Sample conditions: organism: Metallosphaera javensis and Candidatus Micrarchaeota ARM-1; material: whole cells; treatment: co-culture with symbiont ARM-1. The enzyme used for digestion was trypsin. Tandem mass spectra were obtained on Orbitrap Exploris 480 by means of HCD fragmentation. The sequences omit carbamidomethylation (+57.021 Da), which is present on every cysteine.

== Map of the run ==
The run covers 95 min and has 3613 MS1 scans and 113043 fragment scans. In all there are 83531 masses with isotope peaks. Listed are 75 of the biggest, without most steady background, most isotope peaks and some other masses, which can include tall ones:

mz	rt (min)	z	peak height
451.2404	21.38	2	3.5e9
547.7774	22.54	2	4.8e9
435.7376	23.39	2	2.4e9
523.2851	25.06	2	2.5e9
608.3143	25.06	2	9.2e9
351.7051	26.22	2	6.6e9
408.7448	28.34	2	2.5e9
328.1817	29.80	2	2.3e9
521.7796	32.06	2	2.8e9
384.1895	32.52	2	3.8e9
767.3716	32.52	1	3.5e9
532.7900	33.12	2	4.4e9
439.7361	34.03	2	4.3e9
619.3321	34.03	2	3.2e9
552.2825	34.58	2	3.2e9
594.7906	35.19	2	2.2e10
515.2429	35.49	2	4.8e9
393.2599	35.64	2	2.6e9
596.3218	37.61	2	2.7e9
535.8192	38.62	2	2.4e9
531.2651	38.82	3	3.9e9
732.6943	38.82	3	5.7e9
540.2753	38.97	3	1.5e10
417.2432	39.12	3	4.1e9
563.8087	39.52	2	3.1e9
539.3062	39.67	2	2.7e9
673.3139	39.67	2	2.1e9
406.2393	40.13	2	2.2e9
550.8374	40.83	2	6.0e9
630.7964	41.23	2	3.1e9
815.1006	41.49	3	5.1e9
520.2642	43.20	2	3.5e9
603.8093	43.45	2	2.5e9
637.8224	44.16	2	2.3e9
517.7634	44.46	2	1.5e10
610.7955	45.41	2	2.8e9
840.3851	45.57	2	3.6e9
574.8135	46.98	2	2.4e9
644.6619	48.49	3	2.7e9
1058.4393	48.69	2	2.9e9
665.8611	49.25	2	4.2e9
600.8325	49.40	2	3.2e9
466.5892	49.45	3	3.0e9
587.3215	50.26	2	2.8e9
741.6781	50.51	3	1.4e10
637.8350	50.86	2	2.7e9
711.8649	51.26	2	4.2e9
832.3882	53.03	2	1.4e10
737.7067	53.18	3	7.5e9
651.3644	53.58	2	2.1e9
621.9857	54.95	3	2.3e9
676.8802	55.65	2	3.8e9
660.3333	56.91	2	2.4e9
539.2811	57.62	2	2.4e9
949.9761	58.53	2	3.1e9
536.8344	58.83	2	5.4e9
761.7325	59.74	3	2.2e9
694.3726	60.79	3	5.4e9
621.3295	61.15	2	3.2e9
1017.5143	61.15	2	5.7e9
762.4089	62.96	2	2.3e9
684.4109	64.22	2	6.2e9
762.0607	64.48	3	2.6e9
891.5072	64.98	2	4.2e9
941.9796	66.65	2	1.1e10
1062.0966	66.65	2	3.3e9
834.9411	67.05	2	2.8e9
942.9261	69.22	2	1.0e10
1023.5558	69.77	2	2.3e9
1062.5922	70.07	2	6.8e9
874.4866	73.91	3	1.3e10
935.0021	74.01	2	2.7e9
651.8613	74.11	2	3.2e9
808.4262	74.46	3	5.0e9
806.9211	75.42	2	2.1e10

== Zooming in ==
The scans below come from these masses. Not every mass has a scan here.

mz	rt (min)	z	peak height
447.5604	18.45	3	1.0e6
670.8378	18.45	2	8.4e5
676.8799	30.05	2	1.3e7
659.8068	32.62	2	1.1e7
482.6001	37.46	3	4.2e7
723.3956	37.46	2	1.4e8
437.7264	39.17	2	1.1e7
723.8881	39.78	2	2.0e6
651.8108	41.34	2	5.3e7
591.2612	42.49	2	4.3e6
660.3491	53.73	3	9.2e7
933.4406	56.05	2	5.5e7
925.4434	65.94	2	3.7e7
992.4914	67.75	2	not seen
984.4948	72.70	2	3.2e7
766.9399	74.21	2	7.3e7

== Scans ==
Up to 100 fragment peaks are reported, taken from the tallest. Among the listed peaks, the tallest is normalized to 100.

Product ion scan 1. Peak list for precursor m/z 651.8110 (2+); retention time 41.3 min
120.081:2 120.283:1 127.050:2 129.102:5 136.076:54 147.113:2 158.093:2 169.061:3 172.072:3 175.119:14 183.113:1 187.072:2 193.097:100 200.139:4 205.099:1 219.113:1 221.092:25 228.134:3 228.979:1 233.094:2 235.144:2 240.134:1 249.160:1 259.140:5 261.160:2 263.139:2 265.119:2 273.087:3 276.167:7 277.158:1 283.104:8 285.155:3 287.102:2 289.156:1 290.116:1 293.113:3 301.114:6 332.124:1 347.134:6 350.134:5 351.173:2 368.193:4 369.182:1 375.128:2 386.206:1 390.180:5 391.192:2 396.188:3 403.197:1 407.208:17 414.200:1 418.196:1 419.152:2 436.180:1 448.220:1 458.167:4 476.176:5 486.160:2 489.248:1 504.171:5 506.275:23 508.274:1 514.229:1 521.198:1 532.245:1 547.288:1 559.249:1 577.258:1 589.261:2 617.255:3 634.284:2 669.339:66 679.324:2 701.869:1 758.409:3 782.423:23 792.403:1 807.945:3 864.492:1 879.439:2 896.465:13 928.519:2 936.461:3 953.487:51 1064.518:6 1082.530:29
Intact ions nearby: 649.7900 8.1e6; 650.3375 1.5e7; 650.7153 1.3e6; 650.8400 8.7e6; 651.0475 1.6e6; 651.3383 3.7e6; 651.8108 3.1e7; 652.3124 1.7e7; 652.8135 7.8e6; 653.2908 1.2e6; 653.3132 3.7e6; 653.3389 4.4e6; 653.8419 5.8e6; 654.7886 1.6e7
Matches:
* GYEGNIYVMTR, 99%
Ion assignments:
136.076 → immonium Y
158.093 → y1-NH3+
169.061 → int. EG-H2O
172.072 → int. GN
175.119 → y1+
187.072 → int. EG
193.097 → a2+
200.139 → int. NI-CO
205.099 → int. MT-CO
221.092 → b2+
228.134 → int. NI
233.094 → int. MT
235.144 → int. YV-CO
259.140 → y2-NH3+
263.139 → int. YV
265.119 → int. YE-CO
276.167 → y2+
283.104 → int. EGN-H2O
285.155 → int. GNI
293.113 → int. YE
301.114 → int. EGN
332.124 → b3-H2O+
350.134 → b3+
390.180 → y3-NH3+
407.208 → y3+
414.200 → int. EGNI
448.220 → int. GNIY
489.248 → y4-NH3+
504.171 → b5-NH3+
506.275 → y4+
521.198 → b5+
617.255 → b6-NH3+
634.284 → b6+
669.339 → y5+
782.423 → y6+
879.439 → y7-NH3+
896.465 → y7+
936.461 → y8-NH3+
953.487 → y8+
1064.518 → y9-H2O+
1082.530 → y9+

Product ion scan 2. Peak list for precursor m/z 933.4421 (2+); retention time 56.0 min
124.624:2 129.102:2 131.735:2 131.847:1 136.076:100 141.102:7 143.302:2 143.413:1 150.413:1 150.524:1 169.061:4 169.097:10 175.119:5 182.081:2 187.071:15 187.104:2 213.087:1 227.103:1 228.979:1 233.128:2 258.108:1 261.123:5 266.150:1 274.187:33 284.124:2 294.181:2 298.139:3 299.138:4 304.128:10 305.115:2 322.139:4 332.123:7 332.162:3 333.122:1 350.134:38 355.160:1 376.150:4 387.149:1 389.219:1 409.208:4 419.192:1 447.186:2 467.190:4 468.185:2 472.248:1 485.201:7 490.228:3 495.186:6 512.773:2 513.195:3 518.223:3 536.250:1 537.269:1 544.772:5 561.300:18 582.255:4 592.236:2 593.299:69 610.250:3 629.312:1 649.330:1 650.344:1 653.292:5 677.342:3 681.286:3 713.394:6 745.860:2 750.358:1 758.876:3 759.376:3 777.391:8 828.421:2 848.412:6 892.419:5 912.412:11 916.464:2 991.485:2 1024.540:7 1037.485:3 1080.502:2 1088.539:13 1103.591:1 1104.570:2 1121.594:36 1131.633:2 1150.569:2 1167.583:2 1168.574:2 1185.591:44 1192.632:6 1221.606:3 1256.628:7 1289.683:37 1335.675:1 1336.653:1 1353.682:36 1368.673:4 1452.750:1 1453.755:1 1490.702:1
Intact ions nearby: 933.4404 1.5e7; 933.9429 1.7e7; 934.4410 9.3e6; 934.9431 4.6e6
Matches:
* EGYYPAPPVDQLM(+15.99)DVR, 99%
Ion assignments:
136.076 → immonium Y
141.102 → int. PA-CO
169.061 → b2-H2O+
169.097 → int. PA
175.119 → y1+
187.071 → b2+
233.128 → int. YP-CO
261.123 → int. YP
266.150 → int. PAP
274.187 → y2+
294.181 → int. PPV
322.139 → a3+
332.123 → b3-H2O+
332.162 → int. YPA
350.134 → b3+
376.150 → int. LM(+15.99)D
409.208 → int. PPVD
472.248 → y4-CH4SO+
485.201 → a4+
495.186 → b4-H2O+
512.773 → y9-CH4SO++
513.195 → b4+
536.250 → y4+
537.269 → int. PPVDQ
544.772 → y9++
561.300 → y10-CH4SO++
582.255 → a5+
592.236 → b5-H2O+
593.299 → y10++
610.250 → b5+
649.330 → y5+
653.292 → a6+
677.342 → y12++
681.286 → b6+
713.394 → y6-CH4SO+
750.358 → y13-NH3++
758.876 → y13++
759.376 → y6-H2O+
777.391 → y6+
828.421 → y7-CH4SO+
892.419 → y7+
991.485 → y8+
1024.540 → y9-CH4SO+
1088.539 → y9+
1121.594 → y10-CH4SO+
1167.583 → y10-H2O+
1168.574 → y10-NH3+
1185.591 → y10+
1192.632 → y11-CH4SO+
1256.628 → y11+
1289.683 → y12-CH4SO+
1335.675 → y12-H2O+
1336.653 → y12-NH3+
1353.682 → y12+
1452.750 → y13-CH4SO+
1453.755 → y13-CH4SO+ isotope

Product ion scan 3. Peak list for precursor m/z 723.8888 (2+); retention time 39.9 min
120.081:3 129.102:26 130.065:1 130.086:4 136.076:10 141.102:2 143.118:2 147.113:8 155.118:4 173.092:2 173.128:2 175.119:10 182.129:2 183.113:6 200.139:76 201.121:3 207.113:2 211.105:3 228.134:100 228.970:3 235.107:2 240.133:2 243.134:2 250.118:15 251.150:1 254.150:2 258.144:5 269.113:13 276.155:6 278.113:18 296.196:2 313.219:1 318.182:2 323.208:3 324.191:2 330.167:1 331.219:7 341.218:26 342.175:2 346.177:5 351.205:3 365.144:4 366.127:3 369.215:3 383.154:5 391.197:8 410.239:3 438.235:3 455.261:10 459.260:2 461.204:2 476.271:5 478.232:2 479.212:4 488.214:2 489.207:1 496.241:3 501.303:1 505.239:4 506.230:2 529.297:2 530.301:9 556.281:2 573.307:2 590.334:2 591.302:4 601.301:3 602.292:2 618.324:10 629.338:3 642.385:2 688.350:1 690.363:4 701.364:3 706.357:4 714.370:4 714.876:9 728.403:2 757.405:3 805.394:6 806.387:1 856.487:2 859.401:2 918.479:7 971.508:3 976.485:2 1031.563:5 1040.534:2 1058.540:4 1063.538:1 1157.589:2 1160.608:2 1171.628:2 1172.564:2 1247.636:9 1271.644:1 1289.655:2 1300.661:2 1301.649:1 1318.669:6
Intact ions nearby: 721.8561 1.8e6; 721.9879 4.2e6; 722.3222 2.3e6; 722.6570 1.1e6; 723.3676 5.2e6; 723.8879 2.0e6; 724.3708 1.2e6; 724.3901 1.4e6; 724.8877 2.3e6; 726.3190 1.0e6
Matches:
* KASQ(+0.98)LLDVDSIEK, 99%
Ion assignments:
129.102 → y1-H2O+
130.086 → y1-NH3+
147.113 → y1+
182.129 → b2-H2O+
183.113 → b2-NH3+
200.139 → b2+
258.144 → y2-H2O+
276.155 → y2+
330.167 → int. SQ(+0.98)L
476.271 → y4+
501.303 → a5+
529.297 → b5+
591.302 → y5+
642.385 → b6+
690.363 → y6+
714.876 → p-H2O++
757.405 → b7+
805.394 → y7+
856.487 → b8+
918.479 → y8+
971.508 → b9+
1031.563 → y9+
1040.534 → b10-H2O+
1058.540 → b10+
1160.608 → y10+
1171.628 → b11+
1247.636 → y11+
1300.661 → b12+
1301.649 → y12-NH3+
1318.669 → y12+

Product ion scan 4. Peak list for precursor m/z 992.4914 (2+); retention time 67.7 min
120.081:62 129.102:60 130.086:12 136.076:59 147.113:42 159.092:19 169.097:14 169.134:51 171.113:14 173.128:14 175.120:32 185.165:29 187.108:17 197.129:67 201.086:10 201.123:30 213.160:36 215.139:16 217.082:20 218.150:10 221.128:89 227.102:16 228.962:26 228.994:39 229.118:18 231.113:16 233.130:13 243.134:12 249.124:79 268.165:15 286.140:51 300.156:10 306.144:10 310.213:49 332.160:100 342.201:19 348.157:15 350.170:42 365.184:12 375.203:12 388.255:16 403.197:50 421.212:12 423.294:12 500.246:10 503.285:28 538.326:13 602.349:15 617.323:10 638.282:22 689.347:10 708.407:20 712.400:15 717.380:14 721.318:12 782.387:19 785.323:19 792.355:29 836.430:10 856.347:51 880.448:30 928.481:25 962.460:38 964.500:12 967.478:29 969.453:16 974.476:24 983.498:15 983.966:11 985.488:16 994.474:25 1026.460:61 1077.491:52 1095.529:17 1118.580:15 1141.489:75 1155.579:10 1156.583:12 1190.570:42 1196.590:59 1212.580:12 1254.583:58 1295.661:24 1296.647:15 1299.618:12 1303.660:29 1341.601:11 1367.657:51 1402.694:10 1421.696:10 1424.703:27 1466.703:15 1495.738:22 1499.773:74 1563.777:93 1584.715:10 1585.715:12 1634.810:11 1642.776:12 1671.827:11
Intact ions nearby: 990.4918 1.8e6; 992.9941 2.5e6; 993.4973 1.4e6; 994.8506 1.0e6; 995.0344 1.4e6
Matches:
* TFTAPVLIDGIAM(+15.99)GSESMK, 99%
Ion assignments:
120.081 → immonium F
129.102 → y1-H2O+
130.086 → y1-NH3+
147.113 → y1+
221.128 → a2+
231.113 → b2-H2O+
249.124 → b2+
268.165 → int. APV
286.140 → int. IDG
310.213 → int. PVL
332.160 → b3-H2O+
342.201 → int. LID
348.157 → y3-NH3+
350.170 → b3+
365.184 → y3+
403.197 → b4-H2O+
421.212 → b4+
423.294 → int. PVLI
500.246 → b5-H2O+
538.326 → int. PVLID
617.323 → b6+
638.282 → y6+
712.400 → b7-H2O+
721.318 → y7-CH4SO+
782.387 → y15++
785.323 → y7+
792.355 → y8-CH4SO+
856.347 → y8+
962.460 → y10-CH4SO+
969.453 → y9+
983.498 → p-H2O++
983.966 → p-NH3++
1026.460 → y10+
1077.491 → y11-CH4SO+
1141.489 → y11+
1190.570 → y12-CH4SO+
1254.583 → y12+
1303.660 → y13-CH4SO+
1367.657 → y13+
1466.703 → y14+
1499.773 → y15-CH4SO+
1563.777 → y15+
1634.810 → y16+

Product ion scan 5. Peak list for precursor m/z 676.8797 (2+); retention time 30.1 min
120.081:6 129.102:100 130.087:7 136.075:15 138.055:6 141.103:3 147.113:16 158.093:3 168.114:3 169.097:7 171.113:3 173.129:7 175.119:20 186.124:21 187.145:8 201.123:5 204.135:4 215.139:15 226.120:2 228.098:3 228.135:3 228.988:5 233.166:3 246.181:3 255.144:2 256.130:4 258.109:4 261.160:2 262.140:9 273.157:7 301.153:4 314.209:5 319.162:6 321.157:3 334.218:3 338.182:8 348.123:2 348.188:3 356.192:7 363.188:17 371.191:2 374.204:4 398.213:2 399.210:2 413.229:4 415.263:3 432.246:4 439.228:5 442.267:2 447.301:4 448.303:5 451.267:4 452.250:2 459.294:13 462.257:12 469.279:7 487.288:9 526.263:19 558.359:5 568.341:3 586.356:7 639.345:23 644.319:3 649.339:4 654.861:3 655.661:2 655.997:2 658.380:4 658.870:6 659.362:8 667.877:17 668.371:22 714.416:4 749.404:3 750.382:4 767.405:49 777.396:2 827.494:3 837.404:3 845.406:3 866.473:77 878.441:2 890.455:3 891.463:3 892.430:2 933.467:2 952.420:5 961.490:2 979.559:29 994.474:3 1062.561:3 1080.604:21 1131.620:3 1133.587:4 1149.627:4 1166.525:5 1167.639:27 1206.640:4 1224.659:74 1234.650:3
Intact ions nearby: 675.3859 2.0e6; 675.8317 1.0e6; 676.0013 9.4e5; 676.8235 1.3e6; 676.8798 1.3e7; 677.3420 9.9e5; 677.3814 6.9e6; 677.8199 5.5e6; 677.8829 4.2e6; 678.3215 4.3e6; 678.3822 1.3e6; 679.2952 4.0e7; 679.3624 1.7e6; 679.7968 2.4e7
Matches:
* KGSTIVQLSTYR, 99%
Ion assignments:
136.075 → immonium Y
158.093 → y1-NH3+
168.114 → b2-H2O+
169.097 → b2-NH3+
173.129 → int. LS-CO
175.119 → y1+
186.124 → b2+
187.145 → int. TI-CO
201.123 → int. LS
215.139 → int. TI
228.135 → int. VQ
255.144 → b3-H2O+
256.130 → b3-NH3+
273.157 → b3+
314.209 → int. TIV
321.157 → y2-NH3+
338.182 → y2+
356.192 → b4-H2O+
374.204 → b4+
439.228 → y3+
442.267 → int. TIVQ
459.294 → a5+
469.279 → b5-H2O+
487.288 → b5+
526.263 → y4+
558.359 → a6+
568.341 → b6-H2O+
586.356 → b6+
639.345 → y5+
667.877 → p-H2O++
668.371 → p-NH3++
714.416 → b7+
750.382 → y6-NH3+
767.405 → y6+
827.494 → b8+
866.473 → y7+
979.559 → y8+
1080.604 → y9+
1149.627 → y10-H2O+
1167.639 → y10+
1206.640 → y11-H2O+
1224.659 → y11+

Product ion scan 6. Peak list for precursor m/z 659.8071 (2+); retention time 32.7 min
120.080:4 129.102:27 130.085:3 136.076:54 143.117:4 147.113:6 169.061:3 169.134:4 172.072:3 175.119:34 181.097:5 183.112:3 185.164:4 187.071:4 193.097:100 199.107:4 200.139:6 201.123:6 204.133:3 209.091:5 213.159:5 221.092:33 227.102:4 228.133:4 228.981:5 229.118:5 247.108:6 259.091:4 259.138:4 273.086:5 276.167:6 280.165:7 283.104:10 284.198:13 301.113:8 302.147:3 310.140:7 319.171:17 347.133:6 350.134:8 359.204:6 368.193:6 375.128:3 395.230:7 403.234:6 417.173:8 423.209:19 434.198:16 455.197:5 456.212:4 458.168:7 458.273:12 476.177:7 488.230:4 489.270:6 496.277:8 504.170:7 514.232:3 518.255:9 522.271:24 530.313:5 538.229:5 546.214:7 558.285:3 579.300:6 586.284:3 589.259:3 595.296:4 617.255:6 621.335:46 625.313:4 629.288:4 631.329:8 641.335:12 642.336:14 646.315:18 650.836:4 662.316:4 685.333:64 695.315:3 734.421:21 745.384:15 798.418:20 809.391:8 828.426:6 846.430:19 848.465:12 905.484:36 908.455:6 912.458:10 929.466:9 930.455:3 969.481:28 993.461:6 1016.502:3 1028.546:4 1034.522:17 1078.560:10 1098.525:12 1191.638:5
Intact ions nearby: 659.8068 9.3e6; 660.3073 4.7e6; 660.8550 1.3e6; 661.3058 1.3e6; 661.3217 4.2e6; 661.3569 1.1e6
Relative to scan 1, the neutral mass is about 15.99 Da heavier. Shared peaks include that scan's b2+, b3+, y1+ and y2+. Shifted by that mass: that scan's y4+ to 522.271, y5+ to 685.333, y6+ to 798.418, y7+ to 912.458, y8+ to 969.481.
Matches:
* GYEGNIYVM(+15.99)TR, 99%
Ion assignments:
136.076 → immonium Y
175.119 → y1+
193.097 → a2+
221.092 → b2+
259.138 → y2-NH3+
276.167 → y2+
283.104 → int. EGN-H2O
301.113 → int. EGN
350.134 → b3+
359.204 → y3-CH4SO+
458.273 → y4-CH4SO+
504.170 → b5-NH3+
522.271 → y4+
617.255 → b6-NH3+
621.335 → y5-CH4SO+
685.333 → y5+
734.421 → y6-CH4SO+
798.418 → y6+
848.465 → y7-CH4SO+
905.484 → y8-CH4SO+
912.458 → y7+
969.481 → y8+
1034.522 → y9-CH4SO+
1098.525 → y9+

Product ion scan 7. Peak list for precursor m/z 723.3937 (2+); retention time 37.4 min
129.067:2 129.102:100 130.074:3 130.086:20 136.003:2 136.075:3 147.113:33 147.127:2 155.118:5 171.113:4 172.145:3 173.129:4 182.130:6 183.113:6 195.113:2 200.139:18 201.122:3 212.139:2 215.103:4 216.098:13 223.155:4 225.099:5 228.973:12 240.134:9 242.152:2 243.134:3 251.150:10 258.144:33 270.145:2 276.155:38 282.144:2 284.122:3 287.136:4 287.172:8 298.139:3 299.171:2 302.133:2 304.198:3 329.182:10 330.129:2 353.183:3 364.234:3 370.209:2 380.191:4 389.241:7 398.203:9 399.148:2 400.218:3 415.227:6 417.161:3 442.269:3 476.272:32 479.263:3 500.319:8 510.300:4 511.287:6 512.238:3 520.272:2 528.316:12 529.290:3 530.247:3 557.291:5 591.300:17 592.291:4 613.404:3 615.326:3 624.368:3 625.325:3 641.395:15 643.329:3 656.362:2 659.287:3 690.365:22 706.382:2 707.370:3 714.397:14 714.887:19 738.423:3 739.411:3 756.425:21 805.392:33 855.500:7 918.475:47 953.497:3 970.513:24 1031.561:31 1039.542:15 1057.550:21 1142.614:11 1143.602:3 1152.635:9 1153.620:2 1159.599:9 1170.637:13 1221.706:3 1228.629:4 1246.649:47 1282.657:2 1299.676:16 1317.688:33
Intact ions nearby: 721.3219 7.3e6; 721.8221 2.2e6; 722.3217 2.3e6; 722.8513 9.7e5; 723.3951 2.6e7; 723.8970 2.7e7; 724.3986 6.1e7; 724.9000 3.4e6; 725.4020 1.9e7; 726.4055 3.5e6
Compared with scan 3, this peptide measures about 0.99 Da lighter. The peaks in common include scan 3's y1+, y2+, y4+, y5+, y6+, y7+, y8+ and y9+. Moved by the same mass: scan 3's b5+ to 528.316, b6+ to 641.395, b7+ to 756.425, b8+ to 855.500, b9+ to 970.513.
Matches:
* KASQLLDVDSIEK, 99%
Ion assignments:
129.102 → y1-H2O+
130.086 → y1-NH3+
147.113 → y1+
172.145 → a2+
173.129 → int. SI-CO
182.130 → b2-H2O+
183.113 → b2-NH3+
200.139 → b2+
201.122 → int. SI
215.103 → int. DV
216.098 → int. SQ
243.134 → int. IE
258.144 → y2-H2O+
270.145 → b3-NH3+
276.155 → y2+
284.122 → int. VDS-H2O
287.136 → int. ASQ
287.172 → b3+
302.133 → int. VDS
329.182 → int. SQL
330.129 → int. DVD
389.241 → y3+
398.203 → b4-NH3+
400.218 → int. ASQL
415.227 → b4+
417.161 → int. DVDS
442.269 → int. SQLL
476.272 → y4+
500.319 → a5+
510.300 → b5-H2O+
511.287 → b5-NH3+
520.272 → b10-H2O++
528.316 → b5+
591.300 → y5+
613.404 → a6+
624.368 → b6-NH3+
641.395 → b6+
690.365 → y6+
714.397 → p-H2O++
714.887 → p-NH3++
738.423 → b7-H2O+
756.425 → b7+
805.392 → y7+
855.500 → b8+
918.475 → y8+
953.497 → b9-NH3+
970.513 → b9+
1031.561 → y9+
1039.542 → b10-H2O+
1057.550 → b10+
1152.635 → b11-H2O+
1153.620 → b11-NH3+
1170.637 → b11+
1228.629 → y11-H2O+
1246.649 → y11+
1282.657 → b12-NH3+
1299.676 → b12+
1317.688 → y12+

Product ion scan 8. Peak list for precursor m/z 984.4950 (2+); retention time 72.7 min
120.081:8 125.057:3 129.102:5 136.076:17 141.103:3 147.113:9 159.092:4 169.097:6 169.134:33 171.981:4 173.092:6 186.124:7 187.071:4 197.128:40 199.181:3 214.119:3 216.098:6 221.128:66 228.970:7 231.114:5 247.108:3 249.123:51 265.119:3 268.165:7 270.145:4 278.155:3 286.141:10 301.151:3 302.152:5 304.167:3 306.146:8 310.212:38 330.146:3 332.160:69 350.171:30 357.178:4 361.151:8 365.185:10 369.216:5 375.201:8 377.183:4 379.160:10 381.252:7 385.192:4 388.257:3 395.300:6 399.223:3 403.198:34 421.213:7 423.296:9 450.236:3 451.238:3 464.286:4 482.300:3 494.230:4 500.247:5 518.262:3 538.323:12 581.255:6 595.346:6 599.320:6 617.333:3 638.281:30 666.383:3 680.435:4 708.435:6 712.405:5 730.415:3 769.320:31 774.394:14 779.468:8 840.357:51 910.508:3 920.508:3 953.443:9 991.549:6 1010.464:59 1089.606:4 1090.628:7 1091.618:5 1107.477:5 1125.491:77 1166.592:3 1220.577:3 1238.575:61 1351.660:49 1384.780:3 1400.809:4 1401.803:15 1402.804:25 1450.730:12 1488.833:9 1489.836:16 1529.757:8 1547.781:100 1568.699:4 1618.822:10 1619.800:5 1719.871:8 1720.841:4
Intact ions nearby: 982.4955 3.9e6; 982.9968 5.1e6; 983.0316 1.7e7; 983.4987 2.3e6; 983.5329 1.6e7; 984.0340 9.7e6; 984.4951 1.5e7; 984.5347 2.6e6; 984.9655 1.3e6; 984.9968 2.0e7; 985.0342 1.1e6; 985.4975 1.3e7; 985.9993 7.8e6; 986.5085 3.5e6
Relative to scan 4, this peptide measures about 15.99 Da lighter. Shared peaks include scan 4's b2+, b3+, b4+, b6+, y1+, y3+ and y6+. Moved by the same mass: scan 4's y7+ to 769.320, y8+ to 840.357, y9+ to 953.443, y10+ to 1010.464, y11+ to 1125.491.
Matches:
* TFTAPVLIDGIAMGSESMK, 99%
Ion assignments:
120.081 → immonium F
129.102 → y1-H2O+
141.103 → int. AP-CO
147.113 → y1+
169.097 → int. AP
169.134 → int. PV-CO
173.092 → int. TA
197.128 → int. PV
221.128 → a2+
231.114 → b2-H2O+
249.123 → b2+
268.165 → int. APV
270.145 → int. TAP
278.155 → y2+
286.141 → int. IDG
310.212 → int. PVL
332.160 → b3-H2O+
350.171 → b3+
357.178 → int. DGIA
365.185 → y3+
369.216 → int. TAPV
381.252 → int. APVL
399.223 → int. LIDG
403.198 → b4-H2O+
421.213 → b4+
423.296 → int. PVLI
494.230 → y4+
500.247 → b5-H2O+
518.262 → b5+
538.323 → int. PVLID
581.255 → y5+
595.346 → int. PVLIDG
599.320 → b6-H2O+
617.333 → b6+
638.281 → y6+
712.405 → b7-H2O+
730.415 → b7+
769.320 → y7+
774.394 → y15++
840.357 → y8+
953.443 → y9+
1010.464 → y10+
1107.477 → y11-H2O+
1125.491 → y11+
1220.577 → y12-H2O+
1238.575 → y12+
1351.660 → y13+
1450.730 → y14+
1529.757 → y15-H2O+
1547.781 → y15+
1618.822 → y16+
1719.871 → y17+

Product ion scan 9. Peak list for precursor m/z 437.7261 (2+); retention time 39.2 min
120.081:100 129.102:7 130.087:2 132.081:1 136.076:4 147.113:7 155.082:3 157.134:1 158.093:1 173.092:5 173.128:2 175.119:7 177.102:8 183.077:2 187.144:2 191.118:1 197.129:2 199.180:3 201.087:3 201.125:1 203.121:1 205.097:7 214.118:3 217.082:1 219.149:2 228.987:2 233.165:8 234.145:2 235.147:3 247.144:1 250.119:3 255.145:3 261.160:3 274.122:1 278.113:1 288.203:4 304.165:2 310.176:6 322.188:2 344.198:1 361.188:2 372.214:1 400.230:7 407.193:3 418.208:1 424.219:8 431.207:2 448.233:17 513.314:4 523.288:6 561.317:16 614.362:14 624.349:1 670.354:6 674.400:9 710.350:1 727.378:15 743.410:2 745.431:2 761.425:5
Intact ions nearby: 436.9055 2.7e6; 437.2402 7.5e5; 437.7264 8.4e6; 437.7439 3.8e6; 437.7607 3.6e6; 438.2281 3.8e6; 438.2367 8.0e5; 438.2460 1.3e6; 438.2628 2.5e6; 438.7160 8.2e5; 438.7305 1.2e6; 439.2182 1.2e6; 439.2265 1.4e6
Matches:
* FGFVNYK, 99%
Ion assignments:
120.081 → immonium F
129.102 → y1-H2O+
130.087 → y1-NH3+
136.076 → immonium Y
147.113 → y1+
177.102 → a2+
205.097 → b2+
214.118 → int. VN
219.149 → int. FV-CO
247.144 → int. FV
250.119 → int. NY-CO
278.113 → int. NY
304.165 → int. GFV
310.176 → y2+
361.188 → int. FVN
407.193 → y3-NH3+
418.208 → int. GFVN
424.219 → y3+
523.288 → y4+
670.354 → y5+
710.350 → y6-NH3+
727.378 → y6+

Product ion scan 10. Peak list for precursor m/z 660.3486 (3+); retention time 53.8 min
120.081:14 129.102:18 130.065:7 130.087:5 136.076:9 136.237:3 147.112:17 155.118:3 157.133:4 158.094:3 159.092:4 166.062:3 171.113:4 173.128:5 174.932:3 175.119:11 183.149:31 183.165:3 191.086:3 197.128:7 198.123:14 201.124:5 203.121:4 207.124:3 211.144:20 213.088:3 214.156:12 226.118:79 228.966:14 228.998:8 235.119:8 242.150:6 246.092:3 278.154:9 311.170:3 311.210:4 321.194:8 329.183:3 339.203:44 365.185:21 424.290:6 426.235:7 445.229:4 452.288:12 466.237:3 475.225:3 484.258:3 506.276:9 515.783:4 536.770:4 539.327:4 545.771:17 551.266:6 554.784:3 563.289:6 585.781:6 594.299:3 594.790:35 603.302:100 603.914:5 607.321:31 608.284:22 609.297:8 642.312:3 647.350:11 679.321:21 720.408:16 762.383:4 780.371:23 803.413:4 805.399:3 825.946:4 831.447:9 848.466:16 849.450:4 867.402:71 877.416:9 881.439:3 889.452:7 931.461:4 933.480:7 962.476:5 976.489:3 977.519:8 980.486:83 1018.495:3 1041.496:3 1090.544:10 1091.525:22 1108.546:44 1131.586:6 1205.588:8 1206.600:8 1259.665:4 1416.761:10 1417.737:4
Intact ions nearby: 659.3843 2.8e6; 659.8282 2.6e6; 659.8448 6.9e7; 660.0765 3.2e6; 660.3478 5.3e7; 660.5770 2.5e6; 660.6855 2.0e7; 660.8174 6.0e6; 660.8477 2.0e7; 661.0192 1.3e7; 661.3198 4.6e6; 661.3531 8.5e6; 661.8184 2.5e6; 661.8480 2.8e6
Matches:
* ISQPHPTQLEQITSLMR, 90%
Ion assignments:
158.094 → y1-NH3+
173.128 → a2+
175.119 → y1+
201.124 → b2+
311.170 → b3-H2O+
329.183 → b3+
426.235 → b4+
445.229 → b8++
506.276 → y4+
563.289 → b5+
607.321 → y5+
720.408 → y6+
825.946 → y14++
831.447 → y7-NH3+
848.466 → y7+
881.439 → y15-NH3++
889.452 → b8+
933.480 → y16++
977.519 → y8+
1131.586 → b10+
1416.761 → y12+

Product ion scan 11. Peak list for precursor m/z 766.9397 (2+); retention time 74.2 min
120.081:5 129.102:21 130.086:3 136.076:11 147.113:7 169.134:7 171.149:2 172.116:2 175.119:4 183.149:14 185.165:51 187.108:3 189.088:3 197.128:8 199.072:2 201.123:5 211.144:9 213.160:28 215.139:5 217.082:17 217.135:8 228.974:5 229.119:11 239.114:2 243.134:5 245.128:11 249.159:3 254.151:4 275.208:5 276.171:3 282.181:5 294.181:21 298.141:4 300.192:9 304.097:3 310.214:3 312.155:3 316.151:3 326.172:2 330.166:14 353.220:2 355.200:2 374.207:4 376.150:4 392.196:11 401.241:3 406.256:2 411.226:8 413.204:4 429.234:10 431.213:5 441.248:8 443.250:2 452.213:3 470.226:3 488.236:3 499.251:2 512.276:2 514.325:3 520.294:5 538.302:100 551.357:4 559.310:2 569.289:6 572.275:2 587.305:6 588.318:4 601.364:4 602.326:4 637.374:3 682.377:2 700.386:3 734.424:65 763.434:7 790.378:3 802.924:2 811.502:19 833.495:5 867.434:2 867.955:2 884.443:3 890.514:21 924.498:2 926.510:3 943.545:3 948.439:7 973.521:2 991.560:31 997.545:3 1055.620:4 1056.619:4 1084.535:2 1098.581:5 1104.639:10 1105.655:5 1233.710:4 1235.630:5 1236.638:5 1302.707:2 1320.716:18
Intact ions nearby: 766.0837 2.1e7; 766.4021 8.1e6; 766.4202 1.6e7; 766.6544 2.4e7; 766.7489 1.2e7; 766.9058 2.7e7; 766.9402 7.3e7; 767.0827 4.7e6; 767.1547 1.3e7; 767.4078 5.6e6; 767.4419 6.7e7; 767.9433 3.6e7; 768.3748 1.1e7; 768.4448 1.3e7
Matches:
* LVSELTGVPVPFFK, 99%
Ion assignments:
120.081 → immonium F
129.102 → y1-H2O+
130.086 → y1-NH3+
147.113 → y1+
169.134 → int. VP-CO
185.165 → a2+
187.108 → int. VS
189.088 → int. SE-CO
197.128 → int. VP
199.072 → int. SE-H2O
213.160 → b2+
215.139 → int. LT
217.082 → int. SE
217.135 → int. PF-CO
243.134 → int. EL
245.128 → int. PF
254.151 → int. GVP
276.171 → y2-H2O+
282.181 → b3-H2O+
294.181 → y2+
298.141 → int. VSE-H2O
300.192 → b3+
312.155 → int. SEL-H2O
316.151 → int. VSE
330.166 → int. SEL
353.220 → int. GVPV
355.200 → int. TGVP
392.196 → int. PFF
401.241 → a4+
411.226 → b4-H2O+
429.234 → b4+
431.213 → int. SELT
441.248 → y3+
520.294 → y4-H2O+
538.302 → y4+
588.318 → int. PVPFF
637.374 → y5+
682.377 → b7-H2O+
700.386 → b7+
734.424 → y6+
833.495 → y7+
890.514 → y8+
991.560 → y9+
1104.639 → y10+
1302.707 → y12-H2O+
1320.716 → y12+

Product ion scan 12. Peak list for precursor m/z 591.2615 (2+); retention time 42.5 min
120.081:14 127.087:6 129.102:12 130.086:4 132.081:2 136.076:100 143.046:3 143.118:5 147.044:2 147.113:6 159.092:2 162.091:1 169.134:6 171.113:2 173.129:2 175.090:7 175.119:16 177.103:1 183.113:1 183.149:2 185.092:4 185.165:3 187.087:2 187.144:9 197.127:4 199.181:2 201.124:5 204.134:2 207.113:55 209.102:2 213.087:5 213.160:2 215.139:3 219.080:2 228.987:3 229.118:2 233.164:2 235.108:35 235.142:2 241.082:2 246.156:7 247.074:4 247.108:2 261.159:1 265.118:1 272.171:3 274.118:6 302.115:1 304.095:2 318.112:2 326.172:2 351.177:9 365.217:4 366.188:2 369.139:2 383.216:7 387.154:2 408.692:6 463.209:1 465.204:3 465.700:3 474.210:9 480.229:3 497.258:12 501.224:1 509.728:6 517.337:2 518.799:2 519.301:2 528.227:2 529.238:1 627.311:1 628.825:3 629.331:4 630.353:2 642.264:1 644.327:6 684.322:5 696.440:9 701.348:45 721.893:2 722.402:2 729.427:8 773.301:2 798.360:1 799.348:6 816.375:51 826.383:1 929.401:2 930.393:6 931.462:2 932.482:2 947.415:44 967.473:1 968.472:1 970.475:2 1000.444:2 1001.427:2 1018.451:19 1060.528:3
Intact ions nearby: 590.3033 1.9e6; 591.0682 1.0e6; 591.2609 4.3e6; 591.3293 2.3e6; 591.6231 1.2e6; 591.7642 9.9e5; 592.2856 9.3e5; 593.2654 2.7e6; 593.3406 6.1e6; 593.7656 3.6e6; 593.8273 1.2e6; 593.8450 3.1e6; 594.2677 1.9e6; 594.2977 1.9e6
Matches:
* YAMDGFNHAR, 99%
Ion assignments:
120.081 → immonium F
136.076 → immonium Y
175.119 → y1+
207.113 → a2+
209.102 → int. HA
219.080 → int. MD-CO
235.108 → b2+
246.156 → y2+
247.074 → int. MD
304.095 → int. MDG
318.112 → int. AMD
351.177 → y6++
366.188 → y3-NH3+
383.216 → y3+
408.692 → y7++
465.204 → y8-H2O++
465.700 → y8-NH3++
474.210 → y8++
480.229 → y4-NH3+
497.258 → y4+
509.728 → y9++
644.327 → y5+
684.322 → y6-NH3+
701.348 → y6+
798.360 → y7-H2O+
799.348 → y7-NH3+
816.375 → y7+
929.401 → y8-H2O+
930.393 → y8-NH3+
947.415 → y8+
1000.444 → y9-H2O+
1001.427 → y9-NH3+
1018.451 → y9+

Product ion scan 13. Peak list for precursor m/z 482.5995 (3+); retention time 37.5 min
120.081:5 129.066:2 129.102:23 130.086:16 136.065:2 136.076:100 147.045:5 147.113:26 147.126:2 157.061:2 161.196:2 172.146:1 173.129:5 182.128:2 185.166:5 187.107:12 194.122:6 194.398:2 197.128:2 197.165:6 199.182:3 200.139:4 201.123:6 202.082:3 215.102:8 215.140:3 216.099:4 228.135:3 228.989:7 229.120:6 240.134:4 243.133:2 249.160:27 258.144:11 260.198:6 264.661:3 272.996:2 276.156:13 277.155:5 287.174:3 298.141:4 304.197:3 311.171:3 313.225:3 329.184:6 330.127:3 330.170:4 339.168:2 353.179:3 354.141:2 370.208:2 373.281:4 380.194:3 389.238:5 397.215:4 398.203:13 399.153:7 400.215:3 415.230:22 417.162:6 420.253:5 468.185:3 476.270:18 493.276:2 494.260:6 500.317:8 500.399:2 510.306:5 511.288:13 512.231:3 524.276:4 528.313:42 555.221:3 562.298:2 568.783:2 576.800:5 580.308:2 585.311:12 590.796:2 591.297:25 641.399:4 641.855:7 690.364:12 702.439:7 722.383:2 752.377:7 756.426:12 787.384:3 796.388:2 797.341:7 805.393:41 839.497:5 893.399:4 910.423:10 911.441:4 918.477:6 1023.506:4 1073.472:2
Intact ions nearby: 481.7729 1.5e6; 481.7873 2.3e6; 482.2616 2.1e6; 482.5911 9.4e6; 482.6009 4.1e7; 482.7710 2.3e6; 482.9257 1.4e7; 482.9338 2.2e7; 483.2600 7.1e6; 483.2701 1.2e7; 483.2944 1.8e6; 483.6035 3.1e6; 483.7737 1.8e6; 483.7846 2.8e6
Same neutral mass as scan 7, in a different charge state and at about the same time. Recurring here: scan 7's y1+, y2+, y3+, y4+, y5+, y6+, y7+ and y8+.
Matches:
* KASQLLDVDSIEK, 90%
* KAQSLLDVDSIEK, 10%
Ion assignments, assuming the first:
129.102 → y1-H2O+
130.086 → y1-NH3+
147.113 → y1+
172.146 → a2+
173.129 → int. SI-CO
182.128 → b2-H2O+
187.107 → int. DV-CO
200.139 → b2+
201.123 → int. SI
215.102 → int. DV
215.140 → int. IE-CO
216.099 → int. SQ
229.120 → int. LD
243.133 → int. IE
258.144 → y2-H2O+
264.661 → b5++
276.156 → y2+
287.174 → b3+
311.171 → int. SQL-H2O
329.184 → int. SQL
330.127 → int. DVD
389.238 → y3+
397.215 → b4-H2O+
398.203 → b4-NH3+
400.215 → int. ASQL
415.230 → b4+
417.162 → int. DVDS
476.270 → y4+
500.317 → a5+
510.306 → b5-H2O+
511.288 → b5-NH3+
528.313 → b5+
580.308 → y10++
591.297 → y5+
641.399 → b6+
690.364 → y6+
756.426 → b7+
787.384 → y7-H2O+
805.393 → y7+
918.477 → y8+

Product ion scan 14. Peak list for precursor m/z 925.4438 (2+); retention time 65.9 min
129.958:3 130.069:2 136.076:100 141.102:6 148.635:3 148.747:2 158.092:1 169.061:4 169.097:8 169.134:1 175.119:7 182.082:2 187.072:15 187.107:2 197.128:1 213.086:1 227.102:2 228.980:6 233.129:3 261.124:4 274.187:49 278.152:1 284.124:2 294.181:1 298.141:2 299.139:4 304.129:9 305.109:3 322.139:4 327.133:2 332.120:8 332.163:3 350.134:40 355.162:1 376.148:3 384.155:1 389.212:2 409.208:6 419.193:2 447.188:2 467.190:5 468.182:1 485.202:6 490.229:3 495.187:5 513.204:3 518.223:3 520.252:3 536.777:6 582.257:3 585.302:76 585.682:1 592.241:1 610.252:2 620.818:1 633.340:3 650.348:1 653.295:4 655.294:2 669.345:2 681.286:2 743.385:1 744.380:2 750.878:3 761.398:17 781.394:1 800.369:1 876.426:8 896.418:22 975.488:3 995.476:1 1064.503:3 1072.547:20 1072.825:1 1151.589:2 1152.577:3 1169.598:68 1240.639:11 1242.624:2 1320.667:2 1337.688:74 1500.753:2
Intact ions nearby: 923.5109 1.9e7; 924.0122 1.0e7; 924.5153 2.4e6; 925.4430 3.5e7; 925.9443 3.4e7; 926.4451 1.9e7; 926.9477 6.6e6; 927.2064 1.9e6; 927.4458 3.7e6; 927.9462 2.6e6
Against scan 2, this peptide measures about 16.00 Da lighter. Shared peaks include that scan's b2+, b3+, b4+, b5+, b6+, y1+ and y2+. Moved by the same mass: scan 2's y4+ to 520.252, y5+ to 633.340, y6+ to 761.398, y7+ to 876.426, y8+ to 975.488.
Matches:
* EGYYPAPPVDQLMDVR, 99%
Ion assignments:
136.076 → immonium Y
141.102 → int. PA-CO
158.092 → y1-NH3+
169.061 → b2-H2O+
169.097 → int. PA
169.134 → int. PV-CO
175.119 → y1+
187.072 → b2+
197.128 → int. PV
233.129 → int. YP-CO
261.124 → int. YP
274.187 → y2+
294.181 → int. PPV
299.139 → int. YY-CO
322.139 → a3+
327.133 → int. YY
332.120 → b3-H2O+
332.163 → int. YPA
350.134 → b3+
384.155 → int. GYY
389.212 → y3+
409.208 → int. PPVD
485.202 → a4+
495.187 → b4-H2O+
513.204 → b4+
520.252 → y4+
536.777 → y9++
582.257 → a5+
585.302 → y10++
592.241 → b5-H2O+
610.252 → b5+
620.818 → y11++
633.340 → y5+
650.348 → int. PPVDQL
653.295 → a6+
669.345 → y12++
681.286 → b6+
743.385 → y6-H2O+
750.878 → y13++
761.398 → y6+
876.426 → y7+
975.488 → y8+
1072.547 → y9+
1151.589 → y10-H2O+
1152.577 → y10-NH3+
1169.598 → y10+
1240.639 → y11+
1320.667 → y12-NH3+
1337.688 → y12+
1500.753 → y13+

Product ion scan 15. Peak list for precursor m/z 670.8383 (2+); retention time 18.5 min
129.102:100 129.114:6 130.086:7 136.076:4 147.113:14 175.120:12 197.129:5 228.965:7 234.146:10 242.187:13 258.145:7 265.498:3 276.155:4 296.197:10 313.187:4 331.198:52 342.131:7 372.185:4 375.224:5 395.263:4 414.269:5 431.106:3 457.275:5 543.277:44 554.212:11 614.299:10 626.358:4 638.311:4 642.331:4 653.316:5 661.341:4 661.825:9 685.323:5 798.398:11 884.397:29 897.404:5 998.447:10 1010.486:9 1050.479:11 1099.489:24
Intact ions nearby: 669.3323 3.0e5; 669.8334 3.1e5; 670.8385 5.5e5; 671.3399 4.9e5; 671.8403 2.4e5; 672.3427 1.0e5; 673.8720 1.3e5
Matches:
* IKTNPEDPDPSK, 99%
Ion assignments:
129.102 → y1-H2O+
130.086 → y1-NH3+
147.113 → y1+
234.146 → y2+
242.187 → b2+
313.187 → y3-H2O+
331.198 → y3+
342.131 → int. PED
457.275 → b4+
543.277 → y5+
554.212 → int. PEDPD
614.299 → y11++
661.825 → p-H2O++
798.398 → b7+
884.397 → y8+
998.447 → y9+
1010.486 → b9+
1099.489 → y10+

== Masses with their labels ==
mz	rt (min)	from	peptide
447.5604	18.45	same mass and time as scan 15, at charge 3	IKTNPEDPDPSK
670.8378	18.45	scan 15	IKTNPEDPDPSK
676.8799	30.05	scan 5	KGSTIVQLSTYR
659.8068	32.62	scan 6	GYEGNIYVM(+15.99)TR
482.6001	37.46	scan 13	KASQLLDVDSIEK
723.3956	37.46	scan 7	KASQLLDVDSIEK
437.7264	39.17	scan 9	FGFVNYK
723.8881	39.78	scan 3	KASQ(+0.98)LLDVDSIEK
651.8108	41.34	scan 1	GYEGNIYVMTR
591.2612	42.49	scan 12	YAMDGFNHAR
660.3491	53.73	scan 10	ISQPHPTQLEQITSLMR
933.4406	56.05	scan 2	EGYYPAPPVDQLM(+15.99)DVR
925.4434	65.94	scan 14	EGYYPAPPVDQLMDVR
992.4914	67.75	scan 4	TFTAPVLIDGIAM(+15.99)GSESMK
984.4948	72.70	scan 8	TFTAPVLIDGIAMGSESMK
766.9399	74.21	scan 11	LVSELTGVPVPFFK